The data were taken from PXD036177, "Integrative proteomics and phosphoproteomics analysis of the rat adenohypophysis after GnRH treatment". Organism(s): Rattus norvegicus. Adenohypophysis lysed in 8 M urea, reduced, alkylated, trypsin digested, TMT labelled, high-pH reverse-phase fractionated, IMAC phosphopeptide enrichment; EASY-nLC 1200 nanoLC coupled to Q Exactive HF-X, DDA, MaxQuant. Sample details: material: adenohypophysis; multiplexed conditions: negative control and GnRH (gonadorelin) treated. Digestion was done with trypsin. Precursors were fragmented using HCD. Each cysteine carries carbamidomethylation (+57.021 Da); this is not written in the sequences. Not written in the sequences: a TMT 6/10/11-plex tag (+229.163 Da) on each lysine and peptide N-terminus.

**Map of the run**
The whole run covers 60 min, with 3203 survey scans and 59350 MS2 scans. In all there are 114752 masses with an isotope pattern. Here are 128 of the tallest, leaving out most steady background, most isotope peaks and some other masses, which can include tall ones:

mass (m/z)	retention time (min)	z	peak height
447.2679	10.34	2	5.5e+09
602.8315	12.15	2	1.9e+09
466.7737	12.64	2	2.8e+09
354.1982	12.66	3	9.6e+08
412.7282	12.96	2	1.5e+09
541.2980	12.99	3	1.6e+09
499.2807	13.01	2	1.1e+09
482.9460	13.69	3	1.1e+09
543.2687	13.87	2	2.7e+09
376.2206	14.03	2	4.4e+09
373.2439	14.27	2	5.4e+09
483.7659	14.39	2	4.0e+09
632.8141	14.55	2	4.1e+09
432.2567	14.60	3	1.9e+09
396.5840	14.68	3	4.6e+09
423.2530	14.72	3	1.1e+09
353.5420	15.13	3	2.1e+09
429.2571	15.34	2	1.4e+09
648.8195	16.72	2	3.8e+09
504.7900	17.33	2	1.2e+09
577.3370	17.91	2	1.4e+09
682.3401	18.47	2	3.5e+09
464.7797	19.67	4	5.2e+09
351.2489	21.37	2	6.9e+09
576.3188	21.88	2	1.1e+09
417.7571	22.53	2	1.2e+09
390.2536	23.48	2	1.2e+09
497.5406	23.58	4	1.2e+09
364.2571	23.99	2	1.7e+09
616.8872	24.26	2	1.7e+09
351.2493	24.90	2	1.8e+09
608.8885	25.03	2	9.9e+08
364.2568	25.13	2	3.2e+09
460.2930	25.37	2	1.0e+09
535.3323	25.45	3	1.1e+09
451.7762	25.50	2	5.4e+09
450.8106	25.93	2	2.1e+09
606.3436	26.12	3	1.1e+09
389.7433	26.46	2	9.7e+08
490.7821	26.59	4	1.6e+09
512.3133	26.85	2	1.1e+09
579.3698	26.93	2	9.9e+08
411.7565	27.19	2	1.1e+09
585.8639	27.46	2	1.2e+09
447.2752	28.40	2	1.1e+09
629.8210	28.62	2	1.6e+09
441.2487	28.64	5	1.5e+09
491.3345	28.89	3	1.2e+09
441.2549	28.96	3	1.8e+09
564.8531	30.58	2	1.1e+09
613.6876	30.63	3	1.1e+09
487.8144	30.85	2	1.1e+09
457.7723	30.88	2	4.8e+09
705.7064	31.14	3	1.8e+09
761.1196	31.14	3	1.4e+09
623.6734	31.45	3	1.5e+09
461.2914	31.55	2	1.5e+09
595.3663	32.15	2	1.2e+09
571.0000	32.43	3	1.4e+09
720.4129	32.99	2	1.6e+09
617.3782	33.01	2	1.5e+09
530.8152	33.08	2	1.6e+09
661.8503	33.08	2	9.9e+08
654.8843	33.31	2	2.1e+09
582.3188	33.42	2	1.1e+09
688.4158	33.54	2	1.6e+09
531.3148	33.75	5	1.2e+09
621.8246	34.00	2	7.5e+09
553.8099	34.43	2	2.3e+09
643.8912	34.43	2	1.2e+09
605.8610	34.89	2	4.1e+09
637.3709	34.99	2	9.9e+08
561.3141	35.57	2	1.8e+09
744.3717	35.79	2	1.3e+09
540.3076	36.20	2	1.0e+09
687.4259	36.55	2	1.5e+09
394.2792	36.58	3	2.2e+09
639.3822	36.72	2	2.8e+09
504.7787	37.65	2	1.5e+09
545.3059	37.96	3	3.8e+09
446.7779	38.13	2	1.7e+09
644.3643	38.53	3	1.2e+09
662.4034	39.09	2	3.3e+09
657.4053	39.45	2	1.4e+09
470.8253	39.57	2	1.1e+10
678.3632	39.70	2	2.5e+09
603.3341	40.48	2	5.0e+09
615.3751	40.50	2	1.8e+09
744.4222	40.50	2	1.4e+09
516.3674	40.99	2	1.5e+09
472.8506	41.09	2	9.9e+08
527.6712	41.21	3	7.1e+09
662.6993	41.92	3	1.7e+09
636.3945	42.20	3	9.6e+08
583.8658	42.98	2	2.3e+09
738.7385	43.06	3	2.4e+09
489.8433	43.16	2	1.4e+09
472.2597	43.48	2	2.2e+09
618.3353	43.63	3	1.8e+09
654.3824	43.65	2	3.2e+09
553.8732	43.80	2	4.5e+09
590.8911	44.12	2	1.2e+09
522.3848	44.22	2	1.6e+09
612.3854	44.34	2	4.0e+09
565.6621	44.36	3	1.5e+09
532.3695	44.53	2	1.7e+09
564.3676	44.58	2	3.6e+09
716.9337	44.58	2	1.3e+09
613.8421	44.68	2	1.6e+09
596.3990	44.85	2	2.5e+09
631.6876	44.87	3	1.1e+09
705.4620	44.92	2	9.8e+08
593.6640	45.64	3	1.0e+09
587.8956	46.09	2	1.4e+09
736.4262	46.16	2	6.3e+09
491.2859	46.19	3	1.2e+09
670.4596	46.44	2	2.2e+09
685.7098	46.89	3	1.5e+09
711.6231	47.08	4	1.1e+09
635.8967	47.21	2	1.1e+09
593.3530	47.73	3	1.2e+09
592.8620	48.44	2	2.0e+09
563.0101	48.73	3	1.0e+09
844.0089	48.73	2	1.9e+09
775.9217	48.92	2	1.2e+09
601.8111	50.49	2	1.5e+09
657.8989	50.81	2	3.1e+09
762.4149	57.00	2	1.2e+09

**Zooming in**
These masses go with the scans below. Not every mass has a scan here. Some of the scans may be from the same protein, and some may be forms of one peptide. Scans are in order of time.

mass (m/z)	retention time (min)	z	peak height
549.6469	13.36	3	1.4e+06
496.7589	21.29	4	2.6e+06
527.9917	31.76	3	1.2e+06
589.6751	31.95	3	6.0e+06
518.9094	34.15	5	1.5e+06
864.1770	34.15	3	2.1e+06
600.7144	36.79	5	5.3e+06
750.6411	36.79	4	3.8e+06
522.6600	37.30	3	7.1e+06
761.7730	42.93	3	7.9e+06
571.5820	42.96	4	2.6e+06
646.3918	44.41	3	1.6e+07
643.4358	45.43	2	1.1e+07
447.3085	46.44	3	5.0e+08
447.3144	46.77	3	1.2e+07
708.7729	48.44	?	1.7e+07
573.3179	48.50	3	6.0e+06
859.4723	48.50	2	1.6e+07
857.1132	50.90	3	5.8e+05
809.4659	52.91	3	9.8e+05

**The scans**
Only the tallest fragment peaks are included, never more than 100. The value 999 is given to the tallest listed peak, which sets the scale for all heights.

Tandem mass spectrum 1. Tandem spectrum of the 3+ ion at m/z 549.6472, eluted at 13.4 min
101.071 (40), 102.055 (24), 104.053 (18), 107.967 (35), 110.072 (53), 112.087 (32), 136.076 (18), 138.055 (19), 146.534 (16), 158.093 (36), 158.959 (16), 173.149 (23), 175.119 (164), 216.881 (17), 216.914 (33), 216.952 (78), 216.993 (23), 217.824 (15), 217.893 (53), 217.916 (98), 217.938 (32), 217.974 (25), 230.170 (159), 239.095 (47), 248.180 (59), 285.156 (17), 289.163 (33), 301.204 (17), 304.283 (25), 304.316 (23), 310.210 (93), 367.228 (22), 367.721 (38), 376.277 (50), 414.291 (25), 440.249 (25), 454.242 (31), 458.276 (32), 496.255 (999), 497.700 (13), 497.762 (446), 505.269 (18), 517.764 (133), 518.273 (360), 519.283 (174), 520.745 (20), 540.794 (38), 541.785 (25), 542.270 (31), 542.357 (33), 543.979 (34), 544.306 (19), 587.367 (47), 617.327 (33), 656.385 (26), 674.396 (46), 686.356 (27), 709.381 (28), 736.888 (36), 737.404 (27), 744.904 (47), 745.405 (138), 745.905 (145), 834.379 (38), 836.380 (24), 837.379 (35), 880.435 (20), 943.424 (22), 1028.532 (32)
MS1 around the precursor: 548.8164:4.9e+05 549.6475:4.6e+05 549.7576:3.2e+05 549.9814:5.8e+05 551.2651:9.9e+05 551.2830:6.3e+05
Fragment assignments: 175.119 y1 | 310.210 y3^2 | 367.721 y4^2 | 617.327 y8^2 | 301.204 b1 | 414.291 b2 | 542.357 b3 | 656.385 b4 | 1028.532 b7 | 158.093 y1-NH3 | 543.979 precursor-NH3^3 | 101.071 imm Q | 102.055 imm E | 112.087 imm R-NH3 | 230.170 whole tag
Shortlist: {"ALQNQEDSKR": "90%"}
Source protein: G-patch domain and KOW motifs-containing protein (Gpkow, G3V8Z3)

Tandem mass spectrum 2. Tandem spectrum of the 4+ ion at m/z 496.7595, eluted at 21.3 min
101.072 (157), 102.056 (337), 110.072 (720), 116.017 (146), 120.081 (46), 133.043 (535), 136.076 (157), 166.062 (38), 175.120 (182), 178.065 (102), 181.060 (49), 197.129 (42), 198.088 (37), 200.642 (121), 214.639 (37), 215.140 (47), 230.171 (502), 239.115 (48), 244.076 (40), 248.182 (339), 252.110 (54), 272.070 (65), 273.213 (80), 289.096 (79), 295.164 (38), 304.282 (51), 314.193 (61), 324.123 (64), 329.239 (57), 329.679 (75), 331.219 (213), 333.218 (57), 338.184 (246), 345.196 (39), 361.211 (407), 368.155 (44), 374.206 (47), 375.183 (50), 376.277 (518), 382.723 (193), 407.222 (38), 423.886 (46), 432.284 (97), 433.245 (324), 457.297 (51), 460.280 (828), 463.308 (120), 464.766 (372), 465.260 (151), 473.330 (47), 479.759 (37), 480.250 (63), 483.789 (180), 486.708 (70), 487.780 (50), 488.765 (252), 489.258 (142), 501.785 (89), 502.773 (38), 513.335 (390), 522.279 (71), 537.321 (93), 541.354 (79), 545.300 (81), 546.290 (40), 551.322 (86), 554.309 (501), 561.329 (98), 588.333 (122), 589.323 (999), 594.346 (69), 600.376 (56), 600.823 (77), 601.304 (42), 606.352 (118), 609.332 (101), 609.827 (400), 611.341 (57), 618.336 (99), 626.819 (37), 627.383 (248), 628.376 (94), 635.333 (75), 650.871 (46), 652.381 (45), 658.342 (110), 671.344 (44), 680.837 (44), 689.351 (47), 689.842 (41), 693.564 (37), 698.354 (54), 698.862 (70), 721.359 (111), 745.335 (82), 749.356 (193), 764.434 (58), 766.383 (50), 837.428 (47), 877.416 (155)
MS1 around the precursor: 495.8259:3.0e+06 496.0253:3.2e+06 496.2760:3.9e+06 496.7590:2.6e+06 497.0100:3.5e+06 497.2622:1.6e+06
Fragment assignments: 376.277 y1 | 513.335 y2 | 627.383 y3 | 314.193 y3^2 | 764.434 y4 | 382.723 y4^2 | 433.245 y5^2 | 554.309 y7^2 | 618.336 y8^2 | 698.354 y9^2 | 361.211 b1 | 460.280 b2 | 589.323 b3 | 749.356 b4 | 877.416 b5 | 374.206 y4-NH3^2 | 488.765 y6-H2O^2 | 489.258 y6-NH3^2 | 545.300 y7-H2O^2 | 609.332 y8-H2O^2 | 609.827 y8-NH3^2 | 689.351 y9-H2O^2 | 689.842 y9-NH3^2 | 333.218 a1 | 432.284 a2 | 561.329 a3 | 721.359 a4 | 239.115 int TH | 252.110 int HN | 289.096 int CQ | 368.155 int ETH | 101.072 imm Q | 102.056 imm E | 110.072 imm H | 133.043 imm C(cam) | 230.171 whole tag | 698.862 y9^2 isotope
Shortlist: {"MVECQLETHNHK": "99%"}
Source protein: non-specific serine/threonine protein kinase (Wnk2, A0A0G2KAS8)

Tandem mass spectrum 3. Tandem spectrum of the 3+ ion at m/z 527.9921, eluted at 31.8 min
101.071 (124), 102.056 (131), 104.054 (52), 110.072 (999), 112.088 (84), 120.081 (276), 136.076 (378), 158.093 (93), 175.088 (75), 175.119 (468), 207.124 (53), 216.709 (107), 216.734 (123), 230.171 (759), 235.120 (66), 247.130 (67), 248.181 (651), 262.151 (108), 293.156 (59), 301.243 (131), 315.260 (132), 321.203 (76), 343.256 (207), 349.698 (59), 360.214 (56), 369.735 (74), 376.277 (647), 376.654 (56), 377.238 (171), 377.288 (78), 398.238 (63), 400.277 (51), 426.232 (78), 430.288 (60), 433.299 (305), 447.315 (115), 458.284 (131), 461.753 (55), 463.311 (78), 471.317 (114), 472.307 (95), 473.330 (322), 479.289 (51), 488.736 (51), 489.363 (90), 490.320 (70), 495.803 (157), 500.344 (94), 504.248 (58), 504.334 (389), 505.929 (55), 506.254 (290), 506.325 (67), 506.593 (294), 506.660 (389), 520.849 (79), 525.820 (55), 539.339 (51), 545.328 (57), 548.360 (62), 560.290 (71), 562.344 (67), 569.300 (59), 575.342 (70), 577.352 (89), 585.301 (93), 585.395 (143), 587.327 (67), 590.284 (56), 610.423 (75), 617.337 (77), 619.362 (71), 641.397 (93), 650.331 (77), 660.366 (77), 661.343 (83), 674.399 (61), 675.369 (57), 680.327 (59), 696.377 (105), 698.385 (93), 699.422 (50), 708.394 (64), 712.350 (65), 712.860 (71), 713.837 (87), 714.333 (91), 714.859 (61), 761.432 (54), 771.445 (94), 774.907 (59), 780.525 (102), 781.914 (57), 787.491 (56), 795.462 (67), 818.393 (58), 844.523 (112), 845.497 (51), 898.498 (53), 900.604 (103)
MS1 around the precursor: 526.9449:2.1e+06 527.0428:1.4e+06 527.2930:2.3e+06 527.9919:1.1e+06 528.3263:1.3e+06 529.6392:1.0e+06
Fragment assignments: 376.277 y1 | 433.299 y2 | 504.334 y3 | 641.397 y4 | 321.203 y4^2 | 795.462 y6 | 398.238 y6^2 | 575.342 b3 | 674.399 b4 | 787.491 b5 | 844.523 b6 | 495.803 y8-NH3^2 | 545.328 y9-NH3^2 | 780.525 b6-CH4SO | 301.243 a1 | 506.660 precursor-CH4SO^3 | 104.054 imm M | 110.072 imm H | 230.171 whole tag
Shortlist: {"VM(ox)VVLGPHAGK": "99%"}
Source protein: G-patch domain and KOW motifs-containing protein (Gpkow, G3V8Z3)

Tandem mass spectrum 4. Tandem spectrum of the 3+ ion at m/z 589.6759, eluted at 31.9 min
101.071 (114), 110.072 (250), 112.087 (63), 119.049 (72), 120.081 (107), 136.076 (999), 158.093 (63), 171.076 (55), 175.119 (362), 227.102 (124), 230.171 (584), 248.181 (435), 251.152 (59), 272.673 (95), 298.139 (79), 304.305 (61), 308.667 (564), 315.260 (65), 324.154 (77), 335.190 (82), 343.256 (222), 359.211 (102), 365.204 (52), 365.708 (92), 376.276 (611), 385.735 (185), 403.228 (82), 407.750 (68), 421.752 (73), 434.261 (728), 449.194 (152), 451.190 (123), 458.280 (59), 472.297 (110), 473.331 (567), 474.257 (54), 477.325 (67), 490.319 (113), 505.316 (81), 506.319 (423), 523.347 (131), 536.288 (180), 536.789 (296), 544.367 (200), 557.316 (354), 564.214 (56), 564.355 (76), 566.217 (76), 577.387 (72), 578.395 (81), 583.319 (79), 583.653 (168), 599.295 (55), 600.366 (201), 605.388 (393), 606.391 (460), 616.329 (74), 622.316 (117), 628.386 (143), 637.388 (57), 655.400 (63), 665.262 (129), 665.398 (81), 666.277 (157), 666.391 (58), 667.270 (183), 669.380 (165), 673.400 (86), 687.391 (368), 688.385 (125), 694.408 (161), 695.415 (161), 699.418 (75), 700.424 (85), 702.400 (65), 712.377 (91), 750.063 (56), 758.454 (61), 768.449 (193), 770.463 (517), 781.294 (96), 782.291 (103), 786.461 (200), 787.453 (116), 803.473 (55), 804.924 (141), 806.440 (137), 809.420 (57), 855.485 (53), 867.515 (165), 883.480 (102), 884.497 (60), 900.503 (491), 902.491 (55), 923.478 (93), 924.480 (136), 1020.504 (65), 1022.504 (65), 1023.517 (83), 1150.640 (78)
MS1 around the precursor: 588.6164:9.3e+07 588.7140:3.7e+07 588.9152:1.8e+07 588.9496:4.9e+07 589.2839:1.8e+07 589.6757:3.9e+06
Fragment assignments: 376.276 y1 | 473.331 y2 | 544.367 y3 | 770.463 y5 | 385.735 y5^2 | 867.515 y6 | 434.261 y6^2 | 359.211 b1 | 472.297 b2 | 687.391 b4 | 786.461 b5 | 900.503 b6 | 655.400 y4-H2O | 1150.640 y9-NH3 | 669.380 b4-H2O | 768.449 b5-H2O | 883.480 b6-NH3 | 298.139 int PEA | 324.154 int PPE | 101.071 imm Q | 230.171 whole tag
Shortlist: {"ELQSVNPPEAPK": "99%"}
Source protein: G-patch domain and KOW motifs-containing protein (Gpkow, G3V8Z3)

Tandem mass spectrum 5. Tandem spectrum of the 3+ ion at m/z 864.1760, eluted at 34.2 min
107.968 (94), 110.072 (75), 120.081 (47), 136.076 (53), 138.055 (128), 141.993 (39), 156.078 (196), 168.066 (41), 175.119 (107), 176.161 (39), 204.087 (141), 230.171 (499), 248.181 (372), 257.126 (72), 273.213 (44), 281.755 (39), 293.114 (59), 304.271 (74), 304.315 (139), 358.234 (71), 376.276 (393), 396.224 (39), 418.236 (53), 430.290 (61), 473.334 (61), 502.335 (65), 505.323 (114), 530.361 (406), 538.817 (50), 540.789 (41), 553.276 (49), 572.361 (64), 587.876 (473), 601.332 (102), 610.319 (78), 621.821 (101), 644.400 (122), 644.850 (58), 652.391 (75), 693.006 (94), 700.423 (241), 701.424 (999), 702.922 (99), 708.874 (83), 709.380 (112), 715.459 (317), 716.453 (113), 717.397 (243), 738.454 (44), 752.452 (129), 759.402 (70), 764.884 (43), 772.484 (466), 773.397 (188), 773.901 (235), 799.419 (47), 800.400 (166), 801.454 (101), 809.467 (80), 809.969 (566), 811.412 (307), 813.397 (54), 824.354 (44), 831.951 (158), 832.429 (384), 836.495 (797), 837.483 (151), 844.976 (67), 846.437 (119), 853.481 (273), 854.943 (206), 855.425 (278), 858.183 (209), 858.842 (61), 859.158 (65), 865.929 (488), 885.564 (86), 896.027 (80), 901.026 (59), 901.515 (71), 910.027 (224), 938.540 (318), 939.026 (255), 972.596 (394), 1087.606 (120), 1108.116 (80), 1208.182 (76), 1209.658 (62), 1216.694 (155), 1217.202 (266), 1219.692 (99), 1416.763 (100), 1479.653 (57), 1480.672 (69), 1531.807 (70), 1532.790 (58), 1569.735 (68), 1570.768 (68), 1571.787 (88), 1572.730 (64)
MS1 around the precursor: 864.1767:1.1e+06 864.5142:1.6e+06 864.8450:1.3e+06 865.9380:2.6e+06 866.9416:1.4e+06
Fragment assignments: 376.276 y1 | 505.323 y2 | 715.459 y4 | 358.234 y4^2 | 772.484 y5 | 885.564 y6 | 972.596 y7 | 1416.763 y11 | 1531.807 y12 | 530.361 b3^2 | 587.876 b4^2 | 652.391 b5^2 | 702.922 b6^2 | 752.452 b7^2 | 809.969 b8^2 | 853.481 b9^2 | 910.027 b10^2 | 938.540 b11^2 | 1108.116 b14^2 | 801.454 b8-NH3^2 | 844.976 b9-NH3^2 | 901.026 b10-H2O^2 | 901.515 b10-NH3^2 | 858.183 precursor-H2O^3 | 230.171 whole tag
Shortlist: {"KKDDETVDSLGPLEK": "99%"}
Source protein: Cell division cycle 23 (Cdc23, A0A8I6AB31)

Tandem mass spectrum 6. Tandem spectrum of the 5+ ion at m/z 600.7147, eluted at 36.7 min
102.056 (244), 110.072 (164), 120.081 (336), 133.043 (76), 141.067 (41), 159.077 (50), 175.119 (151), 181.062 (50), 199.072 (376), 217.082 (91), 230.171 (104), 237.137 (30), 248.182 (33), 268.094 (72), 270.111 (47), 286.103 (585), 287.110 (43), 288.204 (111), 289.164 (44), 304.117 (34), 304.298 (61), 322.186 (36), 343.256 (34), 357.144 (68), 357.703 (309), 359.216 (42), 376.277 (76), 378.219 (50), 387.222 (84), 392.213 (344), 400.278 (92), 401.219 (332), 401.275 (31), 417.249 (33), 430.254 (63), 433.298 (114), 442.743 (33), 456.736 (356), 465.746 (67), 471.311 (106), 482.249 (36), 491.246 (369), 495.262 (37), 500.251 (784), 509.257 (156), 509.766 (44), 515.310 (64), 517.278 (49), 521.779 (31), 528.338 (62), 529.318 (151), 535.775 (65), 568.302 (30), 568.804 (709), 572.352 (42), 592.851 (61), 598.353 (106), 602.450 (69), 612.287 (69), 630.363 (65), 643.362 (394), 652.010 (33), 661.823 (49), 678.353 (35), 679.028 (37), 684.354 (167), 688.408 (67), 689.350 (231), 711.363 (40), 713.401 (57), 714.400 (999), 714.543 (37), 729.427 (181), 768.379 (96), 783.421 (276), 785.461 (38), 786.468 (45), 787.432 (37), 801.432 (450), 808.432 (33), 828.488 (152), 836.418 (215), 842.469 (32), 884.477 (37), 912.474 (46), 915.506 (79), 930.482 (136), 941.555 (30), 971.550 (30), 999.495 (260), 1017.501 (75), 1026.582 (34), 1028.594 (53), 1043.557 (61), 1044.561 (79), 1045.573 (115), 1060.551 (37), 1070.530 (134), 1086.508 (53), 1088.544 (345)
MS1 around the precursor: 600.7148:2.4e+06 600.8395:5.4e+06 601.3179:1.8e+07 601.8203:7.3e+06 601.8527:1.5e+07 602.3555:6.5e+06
Fragment assignments: 175.119 y1 | 289.164 y3 | 517.278 y5 | 630.363 y6 | 729.427 y7 | 828.488 y8 | 787.432 y14^2 | 884.477 y16^2 | 652.010 y18^3 | 684.354 y19^3 | 359.216 b1 | 430.254 b2 | 529.318 b3 | 689.350 b4 | 836.418 b5 | 1086.508 b17^2 | 500.251 y5-NH3 | 1017.501 y19-NH3^2 | 102.056 imm E | 110.072 imm H | 120.081 imm F | 133.043 imm C(cam) | 230.171 whole tag
Shortlist: {"EAVCFIPGEGHTLQEHHVVLVEGGR": "99%"}
Source protein: Small ribosomal subunit protein uS12m (Mrps12, A0ABK0M531)

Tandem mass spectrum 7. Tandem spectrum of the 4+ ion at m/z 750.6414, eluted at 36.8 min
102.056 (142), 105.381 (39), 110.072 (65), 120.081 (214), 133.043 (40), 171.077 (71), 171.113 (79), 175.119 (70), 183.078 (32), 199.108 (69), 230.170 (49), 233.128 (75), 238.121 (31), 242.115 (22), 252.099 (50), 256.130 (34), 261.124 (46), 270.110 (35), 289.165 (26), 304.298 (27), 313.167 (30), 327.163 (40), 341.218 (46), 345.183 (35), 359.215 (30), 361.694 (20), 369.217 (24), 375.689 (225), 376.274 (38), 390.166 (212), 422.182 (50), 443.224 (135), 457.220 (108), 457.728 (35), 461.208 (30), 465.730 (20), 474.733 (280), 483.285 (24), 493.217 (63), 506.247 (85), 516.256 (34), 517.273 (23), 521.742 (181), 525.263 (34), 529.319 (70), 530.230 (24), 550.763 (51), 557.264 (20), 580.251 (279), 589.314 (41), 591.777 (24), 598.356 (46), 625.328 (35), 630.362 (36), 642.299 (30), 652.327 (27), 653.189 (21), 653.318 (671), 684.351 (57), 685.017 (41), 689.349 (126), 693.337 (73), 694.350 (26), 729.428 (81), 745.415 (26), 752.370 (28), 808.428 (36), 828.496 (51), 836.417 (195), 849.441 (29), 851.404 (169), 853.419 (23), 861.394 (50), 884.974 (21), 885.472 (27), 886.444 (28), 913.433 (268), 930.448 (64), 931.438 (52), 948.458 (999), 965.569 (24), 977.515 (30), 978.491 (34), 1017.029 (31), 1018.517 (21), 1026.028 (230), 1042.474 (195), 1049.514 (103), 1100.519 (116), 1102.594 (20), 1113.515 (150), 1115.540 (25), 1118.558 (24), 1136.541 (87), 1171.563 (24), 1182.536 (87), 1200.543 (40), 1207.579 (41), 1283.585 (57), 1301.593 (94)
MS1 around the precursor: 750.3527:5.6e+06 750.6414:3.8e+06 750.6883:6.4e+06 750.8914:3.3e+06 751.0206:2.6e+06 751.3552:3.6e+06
The same neutral mass as scan 6, at another charge and at about the same time. Shared peaks include scan 6's b5, y1, y3, y5, y6, y7, y8 and y19^3.
Fragment assignments: 175.119 y1 | 289.165 y3 | 517.273 y5 | 630.362 y6 | 729.428 y7 | 828.496 y8 | 965.569 y9 | 483.285 y9^2 | 1102.594 y10 | 977.515 y18^2 | 1026.028 y19^2 | 684.351 y19^3 | 359.215 b1 | 529.319 b3 | 689.349 b4 | 836.417 b5 | 1017.029 y19-H2O^2 | 808.428 a5 | 102.056 imm E | 110.072 imm H | 120.081 imm F | 133.043 imm C(cam) | 230.170 whole tag
Shortlist: {"EAVCFIPGEGHTLQEHHVVLVEGGR": "99%"}
Source protein: Small ribosomal subunit protein uS12m (Mrps12, A0ABK0M531)
Likely interfering peptide: EM(ox)FPYEASTPTGISASCR [z=3] - 422.182 y3 | 493.217 y4 | 506.247 b2 | 580.251 y5 | 653.318 b3 | 693.337 y6 | 851.404 y8 | 913.433 b5 | 948.458 y9 | 1042.474 b6 | 1049.514 y10 | 1113.515 b7 | 1136.541 y11 | 1200.543 b8 | 1207.579 y12 | 1301.593 b9

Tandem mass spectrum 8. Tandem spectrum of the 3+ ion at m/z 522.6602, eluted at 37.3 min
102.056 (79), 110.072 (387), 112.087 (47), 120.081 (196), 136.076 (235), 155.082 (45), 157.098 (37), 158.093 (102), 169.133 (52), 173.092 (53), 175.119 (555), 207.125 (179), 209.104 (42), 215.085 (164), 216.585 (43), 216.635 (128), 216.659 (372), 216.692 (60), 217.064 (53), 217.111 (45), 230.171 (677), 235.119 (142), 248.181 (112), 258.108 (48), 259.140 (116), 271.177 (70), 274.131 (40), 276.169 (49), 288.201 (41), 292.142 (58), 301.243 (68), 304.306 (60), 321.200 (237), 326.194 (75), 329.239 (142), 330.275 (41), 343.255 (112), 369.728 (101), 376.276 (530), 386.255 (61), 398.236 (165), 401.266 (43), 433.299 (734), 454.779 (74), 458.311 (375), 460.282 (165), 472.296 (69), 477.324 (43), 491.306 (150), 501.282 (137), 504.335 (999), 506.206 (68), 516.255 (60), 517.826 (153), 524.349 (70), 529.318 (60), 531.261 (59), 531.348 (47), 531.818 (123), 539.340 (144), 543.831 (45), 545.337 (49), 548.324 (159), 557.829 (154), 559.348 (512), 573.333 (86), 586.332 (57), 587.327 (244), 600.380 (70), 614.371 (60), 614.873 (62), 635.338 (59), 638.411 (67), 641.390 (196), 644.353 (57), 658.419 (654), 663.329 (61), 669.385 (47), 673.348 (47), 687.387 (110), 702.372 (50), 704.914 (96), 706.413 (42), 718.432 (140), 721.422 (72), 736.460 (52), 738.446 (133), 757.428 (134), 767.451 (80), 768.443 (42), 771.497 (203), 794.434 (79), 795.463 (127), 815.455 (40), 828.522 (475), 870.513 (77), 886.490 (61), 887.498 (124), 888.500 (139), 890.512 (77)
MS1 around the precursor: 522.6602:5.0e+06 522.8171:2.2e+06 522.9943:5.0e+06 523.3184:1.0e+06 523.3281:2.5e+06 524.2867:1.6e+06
Relative to scan 3, the neutral mass is about 16.00 Da lighter. The peaks in common include that scan's y1, y2, y3, y4, y4^2, y6 and y6^2. Shifted by that mass: scan 3's b3 to 559.348, b4 to 658.419, b5 to 771.497, b6 to 828.522.
Fragment assignments: 376.276 y1 | 433.299 y2 | 504.335 y3 | 641.390 y4 | 321.200 y4^2 | 738.446 y5 | 369.728 y5^2 | 795.463 y6 | 398.236 y6^2 | 454.779 y7^2 | 329.239 b1 | 460.282 b2 | 559.348 b3 | 658.419 b4 | 771.497 b5 | 828.522 b6 | 531.818 b8^2 | 721.422 y5-NH3 | 545.337 y9-NH3^2 | 301.243 a1 | 531.348 a3 | 155.082 int GP | 207.125 int PH-CO | 209.104 int HA | 235.119 int PH | 292.142 int GPH | 110.072 imm H | 230.171 whole tag
Shortlist: {"VMVVLGPHAGK": "99%"}
Source protein: G-patch domain and KOW motifs-containing protein (Gpkow, G3V8Z3)

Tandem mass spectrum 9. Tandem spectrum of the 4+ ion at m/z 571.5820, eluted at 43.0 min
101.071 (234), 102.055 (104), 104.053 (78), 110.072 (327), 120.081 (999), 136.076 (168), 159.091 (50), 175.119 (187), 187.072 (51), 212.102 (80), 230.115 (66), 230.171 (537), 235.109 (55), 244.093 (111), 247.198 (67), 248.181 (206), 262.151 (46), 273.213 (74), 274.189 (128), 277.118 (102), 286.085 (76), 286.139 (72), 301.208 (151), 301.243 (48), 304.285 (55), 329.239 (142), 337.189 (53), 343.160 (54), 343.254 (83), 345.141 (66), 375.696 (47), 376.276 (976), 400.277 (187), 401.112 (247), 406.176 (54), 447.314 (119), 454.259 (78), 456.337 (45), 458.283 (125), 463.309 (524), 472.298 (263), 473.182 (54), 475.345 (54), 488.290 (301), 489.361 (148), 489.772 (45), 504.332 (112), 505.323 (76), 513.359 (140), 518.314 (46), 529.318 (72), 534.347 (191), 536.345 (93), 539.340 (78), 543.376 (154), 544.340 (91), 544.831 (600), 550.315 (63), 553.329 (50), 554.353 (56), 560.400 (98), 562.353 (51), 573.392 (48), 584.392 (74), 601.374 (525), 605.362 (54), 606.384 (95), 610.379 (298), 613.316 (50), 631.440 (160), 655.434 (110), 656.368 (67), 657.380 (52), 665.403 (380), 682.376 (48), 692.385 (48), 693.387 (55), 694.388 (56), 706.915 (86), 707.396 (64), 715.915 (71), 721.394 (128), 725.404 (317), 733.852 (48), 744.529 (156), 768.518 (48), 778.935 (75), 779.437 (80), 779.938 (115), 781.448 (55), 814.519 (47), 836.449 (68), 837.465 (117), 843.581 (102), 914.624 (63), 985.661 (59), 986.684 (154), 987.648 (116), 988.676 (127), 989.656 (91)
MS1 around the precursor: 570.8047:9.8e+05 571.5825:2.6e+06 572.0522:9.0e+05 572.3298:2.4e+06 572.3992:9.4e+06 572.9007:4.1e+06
Fragment assignments: 376.276 y1 | 463.309 y2 | 610.379 y3 | 725.404 y4 | 488.290 b4^2 | 544.831 b5^2 | 601.374 b6^2 | 665.403 b7^2 | 837.465 b10^2 | 707.396 y4-H2O | 706.915 b8-H2O^2 | 345.141 int TQD | 101.071 imm Q | 102.055 imm E | 104.053 imm M | 120.081 imm F | 230.171 whole tag
Shortlist: {"KMQELLQTQDFSK": "99%"}
Source protein: EH domain-containing protein 1 (Ehd1, Q641Z6)

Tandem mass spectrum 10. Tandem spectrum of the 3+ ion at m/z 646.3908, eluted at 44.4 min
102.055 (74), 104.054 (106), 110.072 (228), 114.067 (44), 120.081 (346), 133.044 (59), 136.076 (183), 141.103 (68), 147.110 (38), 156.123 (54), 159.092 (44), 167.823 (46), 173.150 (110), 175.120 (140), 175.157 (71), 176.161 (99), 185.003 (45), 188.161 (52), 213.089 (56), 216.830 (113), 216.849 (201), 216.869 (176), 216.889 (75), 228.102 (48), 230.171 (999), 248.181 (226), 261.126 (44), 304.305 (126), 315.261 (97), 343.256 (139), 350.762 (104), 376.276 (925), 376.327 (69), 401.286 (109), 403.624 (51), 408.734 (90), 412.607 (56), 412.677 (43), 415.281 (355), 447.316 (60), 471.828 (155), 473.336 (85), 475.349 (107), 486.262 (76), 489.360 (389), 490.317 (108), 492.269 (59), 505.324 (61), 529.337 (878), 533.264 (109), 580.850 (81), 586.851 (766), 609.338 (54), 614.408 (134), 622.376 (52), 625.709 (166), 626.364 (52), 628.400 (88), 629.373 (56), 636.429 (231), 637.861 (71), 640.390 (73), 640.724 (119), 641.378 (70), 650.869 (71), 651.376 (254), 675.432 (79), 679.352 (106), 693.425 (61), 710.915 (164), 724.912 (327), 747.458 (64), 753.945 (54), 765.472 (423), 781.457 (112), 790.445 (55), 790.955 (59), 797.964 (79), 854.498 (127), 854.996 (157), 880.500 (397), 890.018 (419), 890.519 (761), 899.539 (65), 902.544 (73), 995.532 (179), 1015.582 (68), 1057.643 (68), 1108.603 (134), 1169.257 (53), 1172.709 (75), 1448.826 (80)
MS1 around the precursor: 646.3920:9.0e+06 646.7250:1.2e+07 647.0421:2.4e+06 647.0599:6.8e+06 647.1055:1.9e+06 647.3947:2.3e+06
Fragment assignments: 376.276 y1 | 489.360 y2 | 636.429 y3 | 765.472 y4 | 880.500 y5 | 995.532 y6 | 1108.603 y7 | 797.964 y9^2 | 343.256 b1 | 350.762 b2^2 | 415.281 b3^2 | 471.828 b4^2 | 529.337 b5^2 | 1172.709 b6 | 586.851 b6^2 | 651.376 b7^2 | 1448.826 b8 | 724.912 b8^2 | 781.457 b9^2 | 747.458 y4-H2O | 315.261 a1 | 640.390 precursor-H2O^3 | 640.724 precursor-NH3^3 | 102.055 imm E | 120.081 imm F | 230.171 whole tag
Shortlist: {"LKEIDDEFIK": "99%"}
Source protein: Atlastin-1 (Atl1, Q6PST4)

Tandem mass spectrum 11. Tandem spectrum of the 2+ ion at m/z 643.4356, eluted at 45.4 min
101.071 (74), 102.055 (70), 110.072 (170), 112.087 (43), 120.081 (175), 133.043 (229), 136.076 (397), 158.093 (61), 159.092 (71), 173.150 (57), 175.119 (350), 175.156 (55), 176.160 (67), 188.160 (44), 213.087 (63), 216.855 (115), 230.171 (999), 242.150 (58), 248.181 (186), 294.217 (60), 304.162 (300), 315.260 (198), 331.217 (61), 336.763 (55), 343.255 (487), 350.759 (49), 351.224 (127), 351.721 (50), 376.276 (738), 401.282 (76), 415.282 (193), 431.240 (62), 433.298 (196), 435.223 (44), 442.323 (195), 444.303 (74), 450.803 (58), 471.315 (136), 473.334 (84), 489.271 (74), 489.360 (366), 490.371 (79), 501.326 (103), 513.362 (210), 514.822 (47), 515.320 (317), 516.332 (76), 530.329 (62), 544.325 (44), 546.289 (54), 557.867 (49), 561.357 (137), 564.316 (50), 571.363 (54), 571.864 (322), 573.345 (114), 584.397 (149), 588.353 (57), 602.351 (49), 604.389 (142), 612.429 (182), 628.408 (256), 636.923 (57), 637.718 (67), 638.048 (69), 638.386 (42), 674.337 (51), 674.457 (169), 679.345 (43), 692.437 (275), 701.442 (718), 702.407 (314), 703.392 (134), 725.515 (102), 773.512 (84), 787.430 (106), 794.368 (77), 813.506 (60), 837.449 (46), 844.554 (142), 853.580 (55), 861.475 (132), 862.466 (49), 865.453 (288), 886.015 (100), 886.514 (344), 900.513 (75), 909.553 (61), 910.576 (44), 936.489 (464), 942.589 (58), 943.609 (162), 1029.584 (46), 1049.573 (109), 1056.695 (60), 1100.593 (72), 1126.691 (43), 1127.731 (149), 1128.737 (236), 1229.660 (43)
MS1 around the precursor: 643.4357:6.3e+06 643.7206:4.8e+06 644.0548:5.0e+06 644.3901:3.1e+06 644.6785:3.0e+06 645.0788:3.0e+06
Fragment assignments: 376.276 y1 | 433.298 y2 | 561.357 y3 | 773.512 y5 | 844.554 y6 | 943.609 y7 | 343.255 b1 | 442.323 b2 | 513.362 b3 | 612.429 b4 | 725.515 b5 | 853.580 b6 | 544.325 y3-NH3 | 315.260 a1 | 101.071 imm Q | 230.171 whole tag
Shortlist: {"LVAVLQGK": "99%"}
Source protein: Alanine--tRNA ligase, mitochondrial (Aars2, D3ZX08)

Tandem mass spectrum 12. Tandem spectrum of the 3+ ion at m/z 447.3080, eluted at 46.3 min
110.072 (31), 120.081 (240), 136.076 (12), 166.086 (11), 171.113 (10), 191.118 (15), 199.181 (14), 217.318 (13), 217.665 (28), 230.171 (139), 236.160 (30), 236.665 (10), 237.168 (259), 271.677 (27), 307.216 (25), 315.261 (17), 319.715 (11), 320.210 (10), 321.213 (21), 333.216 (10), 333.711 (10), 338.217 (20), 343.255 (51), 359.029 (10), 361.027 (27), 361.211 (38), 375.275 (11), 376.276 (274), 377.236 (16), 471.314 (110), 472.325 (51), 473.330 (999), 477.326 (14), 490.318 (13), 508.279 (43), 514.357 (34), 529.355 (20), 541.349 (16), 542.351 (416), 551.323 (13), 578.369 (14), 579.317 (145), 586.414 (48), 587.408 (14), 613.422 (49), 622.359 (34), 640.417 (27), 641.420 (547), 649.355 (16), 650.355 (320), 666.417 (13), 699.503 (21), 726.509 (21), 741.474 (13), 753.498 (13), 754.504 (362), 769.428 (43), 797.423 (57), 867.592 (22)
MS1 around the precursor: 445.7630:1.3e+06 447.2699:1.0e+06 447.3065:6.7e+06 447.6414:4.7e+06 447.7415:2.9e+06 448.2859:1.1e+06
Fragment assignments: 376.276 y1 | 473.330 y2 | 237.168 y2^2 | 586.414 y3 | 471.314 b2 | 542.351 b3 | 754.504 b5 | 867.592 b6 | 514.357 a3 | 726.509 a5 | 230.171 whole tag
Shortlist: {"QLAIVLPK": "50%", "QLAILVPK": "25%"}

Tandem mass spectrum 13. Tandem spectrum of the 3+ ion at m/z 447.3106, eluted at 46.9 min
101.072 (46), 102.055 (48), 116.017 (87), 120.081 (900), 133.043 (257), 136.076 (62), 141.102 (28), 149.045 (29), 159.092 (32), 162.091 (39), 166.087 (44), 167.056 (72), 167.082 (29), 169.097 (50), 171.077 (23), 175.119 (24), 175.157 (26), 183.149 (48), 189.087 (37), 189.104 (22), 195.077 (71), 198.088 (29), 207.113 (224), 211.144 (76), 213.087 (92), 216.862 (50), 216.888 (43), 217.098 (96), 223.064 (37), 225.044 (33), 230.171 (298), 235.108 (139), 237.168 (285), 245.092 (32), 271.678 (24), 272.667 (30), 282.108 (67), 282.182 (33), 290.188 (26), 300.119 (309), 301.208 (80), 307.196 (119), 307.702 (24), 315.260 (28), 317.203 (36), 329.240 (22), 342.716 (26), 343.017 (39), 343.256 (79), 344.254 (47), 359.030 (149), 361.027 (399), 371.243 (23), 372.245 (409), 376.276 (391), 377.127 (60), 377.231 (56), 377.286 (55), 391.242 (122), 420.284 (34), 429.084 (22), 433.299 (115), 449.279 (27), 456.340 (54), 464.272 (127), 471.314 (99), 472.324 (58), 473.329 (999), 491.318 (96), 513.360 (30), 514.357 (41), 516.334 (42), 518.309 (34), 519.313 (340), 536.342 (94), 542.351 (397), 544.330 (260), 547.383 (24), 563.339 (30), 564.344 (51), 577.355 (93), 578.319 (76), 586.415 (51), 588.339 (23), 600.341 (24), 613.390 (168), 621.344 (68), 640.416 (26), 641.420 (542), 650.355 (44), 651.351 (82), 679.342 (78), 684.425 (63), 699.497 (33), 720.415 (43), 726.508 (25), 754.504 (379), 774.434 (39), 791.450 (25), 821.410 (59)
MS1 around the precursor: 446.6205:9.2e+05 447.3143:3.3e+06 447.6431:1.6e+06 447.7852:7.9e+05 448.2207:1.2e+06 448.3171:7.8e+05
Fragment assignments: 376.276 y1 | 473.329 y2 | 237.168 y2^2 | 471.314 b2 | 542.351 b3 | 514.357 a3 | 101.072 imm Q | 230.171 whole tag
Shortlist: {"QLAILVPK": "35%", "QLAIVLPK": "35%"}
Source protein: LRRGT00146 (Q6QI62), if the peptide is right

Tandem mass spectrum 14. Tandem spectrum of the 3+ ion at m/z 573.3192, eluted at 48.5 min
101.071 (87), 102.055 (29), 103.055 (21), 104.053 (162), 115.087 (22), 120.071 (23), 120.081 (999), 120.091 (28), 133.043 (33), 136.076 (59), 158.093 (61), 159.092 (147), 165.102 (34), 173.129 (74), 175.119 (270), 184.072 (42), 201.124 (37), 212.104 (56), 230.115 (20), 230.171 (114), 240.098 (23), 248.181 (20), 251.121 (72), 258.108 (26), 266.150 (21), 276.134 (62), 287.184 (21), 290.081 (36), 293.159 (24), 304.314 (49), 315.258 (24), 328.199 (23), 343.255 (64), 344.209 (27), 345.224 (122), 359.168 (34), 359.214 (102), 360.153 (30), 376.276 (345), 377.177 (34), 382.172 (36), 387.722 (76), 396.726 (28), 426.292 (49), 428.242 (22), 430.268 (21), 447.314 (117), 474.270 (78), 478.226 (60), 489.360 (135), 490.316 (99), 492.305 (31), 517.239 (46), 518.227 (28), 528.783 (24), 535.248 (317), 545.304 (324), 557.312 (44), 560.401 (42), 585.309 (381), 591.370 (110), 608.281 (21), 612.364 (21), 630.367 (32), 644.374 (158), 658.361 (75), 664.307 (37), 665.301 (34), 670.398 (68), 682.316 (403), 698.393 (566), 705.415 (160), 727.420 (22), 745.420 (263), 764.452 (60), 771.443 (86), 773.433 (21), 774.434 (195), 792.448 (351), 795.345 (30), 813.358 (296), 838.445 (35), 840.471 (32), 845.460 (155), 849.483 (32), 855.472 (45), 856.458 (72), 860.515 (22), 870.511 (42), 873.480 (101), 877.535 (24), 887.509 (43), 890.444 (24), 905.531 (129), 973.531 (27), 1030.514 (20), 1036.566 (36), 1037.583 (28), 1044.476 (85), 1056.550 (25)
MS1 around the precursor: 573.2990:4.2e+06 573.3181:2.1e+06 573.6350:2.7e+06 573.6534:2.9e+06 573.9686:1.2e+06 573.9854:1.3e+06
Fragment assignments: 175.119 y1 | 345.224 y3 | 474.270 y4 | 545.304 y5 | 644.374 y6 | 745.420 y7 | 873.480 y8 | 359.214 b1 | 585.309 b3 | 698.393 b4 | 845.460 b5 | 973.531 b6 | 158.093 y1-NH3 | 328.199 y3-NH3 | 855.472 y8-H2O | 856.458 y8-NH3 | 428.242 y8-H2O^2 | 1056.550 b7-H2O | 557.312 a3 | 670.398 a4 | 173.129 int TV-CO | 201.124 int TV | 212.104 int QT-H2O | 230.115 int QT | 240.098 int AEG-H2O | 258.108 int AEG | 276.134 int FQ | 101.071 imm Q | 102.055 imm E | 120.081 imm F | 230.171 whole tag
Shortlist: {"EPELFQTVAEGLR": "99%"}
Source protein: EH domain-containing protein 1 (Ehd1, Q641Z6)
Likely interfering peptide: AEIDLVCELAK [z=3] - 376.276 y1 | 447.314 y2 | 560.401 y3 | 658.361 b4 | 771.443 b5 | 870.511 b6

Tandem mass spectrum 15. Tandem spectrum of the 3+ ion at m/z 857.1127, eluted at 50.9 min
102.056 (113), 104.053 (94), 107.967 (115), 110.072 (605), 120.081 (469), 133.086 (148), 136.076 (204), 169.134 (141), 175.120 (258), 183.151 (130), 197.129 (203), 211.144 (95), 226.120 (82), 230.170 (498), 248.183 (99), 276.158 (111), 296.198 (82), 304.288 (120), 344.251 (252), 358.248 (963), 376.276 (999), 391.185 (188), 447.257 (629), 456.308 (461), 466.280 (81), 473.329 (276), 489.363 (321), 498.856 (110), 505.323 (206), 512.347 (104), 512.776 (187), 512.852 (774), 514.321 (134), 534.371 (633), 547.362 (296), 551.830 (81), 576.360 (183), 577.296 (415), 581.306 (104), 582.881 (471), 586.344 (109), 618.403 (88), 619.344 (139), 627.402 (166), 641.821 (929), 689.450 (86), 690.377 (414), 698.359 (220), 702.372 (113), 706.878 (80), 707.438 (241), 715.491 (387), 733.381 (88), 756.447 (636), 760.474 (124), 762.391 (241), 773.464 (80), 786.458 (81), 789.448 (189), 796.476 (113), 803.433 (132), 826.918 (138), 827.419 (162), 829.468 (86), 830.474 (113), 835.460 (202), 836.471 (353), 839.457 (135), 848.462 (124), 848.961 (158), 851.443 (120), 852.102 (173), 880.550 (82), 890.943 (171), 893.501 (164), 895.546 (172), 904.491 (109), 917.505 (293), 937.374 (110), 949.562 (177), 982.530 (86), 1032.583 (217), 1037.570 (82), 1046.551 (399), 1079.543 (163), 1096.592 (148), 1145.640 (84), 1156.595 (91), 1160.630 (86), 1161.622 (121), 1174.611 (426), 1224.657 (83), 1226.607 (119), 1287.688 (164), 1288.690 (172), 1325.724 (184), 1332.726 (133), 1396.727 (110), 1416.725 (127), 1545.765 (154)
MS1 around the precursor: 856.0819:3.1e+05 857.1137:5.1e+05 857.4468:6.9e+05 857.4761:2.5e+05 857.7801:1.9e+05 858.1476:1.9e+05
Fragment assignments: 175.120 y1 | 619.344 y5 | 690.377 y6 | 789.448 y7 | 917.505 y8 | 1046.551 y9 | 1174.611 y10 | 1287.688 y11 | 1416.725 y12 | 1545.765 y13 | 514.321 b3 | 627.402 b4 | 756.447 b5 | 893.501 b6 | 447.257 b6^2 | 512.776 b7^2 | 577.296 b8^2 | 641.821 b9^2 | 698.359 b10^2 | 762.391 b11^2 | 826.918 b12^2 | 890.943 b13^2 | 1156.595 y10-H2O | 851.443 precursor-NH3^3 | 102.056 imm E | 104.053 imm M | 110.072 imm H | 230.170 whole tag | 827.419 b12^2 isotope | 1288.690 y11 isotope
Shortlist: {"NAVLEHMEELQEQVATLTER": "99%"}
Source protein: Formin-like 1 (Fmnl1, A0A8I5ZYX6)

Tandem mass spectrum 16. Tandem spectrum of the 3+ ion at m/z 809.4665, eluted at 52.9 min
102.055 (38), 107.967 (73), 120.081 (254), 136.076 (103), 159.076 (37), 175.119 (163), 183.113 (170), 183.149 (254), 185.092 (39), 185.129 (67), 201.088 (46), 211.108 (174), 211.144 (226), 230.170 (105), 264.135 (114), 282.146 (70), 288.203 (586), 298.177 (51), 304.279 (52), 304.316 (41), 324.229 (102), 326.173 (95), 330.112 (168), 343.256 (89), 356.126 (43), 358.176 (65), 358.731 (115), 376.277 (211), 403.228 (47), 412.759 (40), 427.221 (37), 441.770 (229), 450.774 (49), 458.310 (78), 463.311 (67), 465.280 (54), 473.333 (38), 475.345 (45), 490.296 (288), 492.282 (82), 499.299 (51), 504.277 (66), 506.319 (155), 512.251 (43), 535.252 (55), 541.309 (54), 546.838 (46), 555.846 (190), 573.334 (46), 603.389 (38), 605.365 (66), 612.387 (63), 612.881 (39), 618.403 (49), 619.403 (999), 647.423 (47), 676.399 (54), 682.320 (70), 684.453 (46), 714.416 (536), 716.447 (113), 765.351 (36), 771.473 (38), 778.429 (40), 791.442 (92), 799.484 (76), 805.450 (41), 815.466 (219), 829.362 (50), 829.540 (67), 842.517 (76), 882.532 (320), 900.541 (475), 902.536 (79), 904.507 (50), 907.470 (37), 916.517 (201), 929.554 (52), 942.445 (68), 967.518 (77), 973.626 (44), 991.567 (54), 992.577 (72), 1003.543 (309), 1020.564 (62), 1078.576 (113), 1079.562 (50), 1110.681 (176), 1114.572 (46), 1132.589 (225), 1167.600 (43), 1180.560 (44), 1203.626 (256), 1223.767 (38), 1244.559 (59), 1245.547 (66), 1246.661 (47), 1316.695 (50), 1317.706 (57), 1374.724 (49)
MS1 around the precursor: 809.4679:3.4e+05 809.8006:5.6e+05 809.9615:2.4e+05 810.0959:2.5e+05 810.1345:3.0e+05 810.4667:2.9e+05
Fragment assignments: no ion series assigned
Shortlist: none found

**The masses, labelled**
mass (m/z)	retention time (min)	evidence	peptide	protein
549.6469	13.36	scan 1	ALQNQEDSKR	Gpkow
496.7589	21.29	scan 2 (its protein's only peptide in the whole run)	MVECQLETHNHK	Wnk2 (rests on one peptide)
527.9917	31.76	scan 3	VM(ox)VVLGPHAGK	Gpkow
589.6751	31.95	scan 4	ELQSVNPPEAPK	Gpkow
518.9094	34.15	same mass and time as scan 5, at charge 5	KKDDETVDSLGPLEK	Cdc23
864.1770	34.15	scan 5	KKDDETVDSLGPLEK	Cdc23
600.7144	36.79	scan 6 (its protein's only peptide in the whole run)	EAVCFIPGEGHTLQEHHVVLVEGGR	Mrps12 (rests on one peptide)
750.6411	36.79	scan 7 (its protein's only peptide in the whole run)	EAVCFIPGEGHTLQEHHVVLVEGGR	Mrps12 (rests on one peptide)
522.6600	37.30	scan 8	VMVVLGPHAGK	Gpkow
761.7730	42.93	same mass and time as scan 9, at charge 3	KMQELLQTQDFSK	Ehd1
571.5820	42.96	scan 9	KMQELLQTQDFSK	Ehd1
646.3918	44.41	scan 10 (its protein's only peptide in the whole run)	LKEIDDEFIK	Atl1 (rests on one peptide)
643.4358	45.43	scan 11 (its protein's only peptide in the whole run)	LVAVLQGK	Aars2 (rests on one peptide)
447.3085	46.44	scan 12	QLAIVLPK (only a guess)	-
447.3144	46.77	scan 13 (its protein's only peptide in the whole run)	QLAILVPK (only a guess)	LRRGT00146 (Q6QI62), if the peptide is right (rests on one peptide)
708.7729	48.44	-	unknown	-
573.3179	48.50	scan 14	EPELFQTVAEGLR	Ehd1
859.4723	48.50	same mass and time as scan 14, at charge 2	EPELFQTVAEGLR	Ehd1
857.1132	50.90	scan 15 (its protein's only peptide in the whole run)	NAVLEHMEELQEQVATLTER	Fmnl1 (rests on one peptide)
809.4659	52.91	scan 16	unknown	-

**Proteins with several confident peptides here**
- Scans 1, 3, 4 and 8: 3 peptides of G-patch domain and KOW motifs-containing protein (Gpkow, G3V8Z3). These scans cover residues 54-65, 326-335 and 433-443 of its 487 residues.
- Scans 9 and 14: 2 peptides of EH domain-containing protein 1 (Ehd1, Q641Z6). These scans cover residues 14-26 and 358-370 of its 534 residues.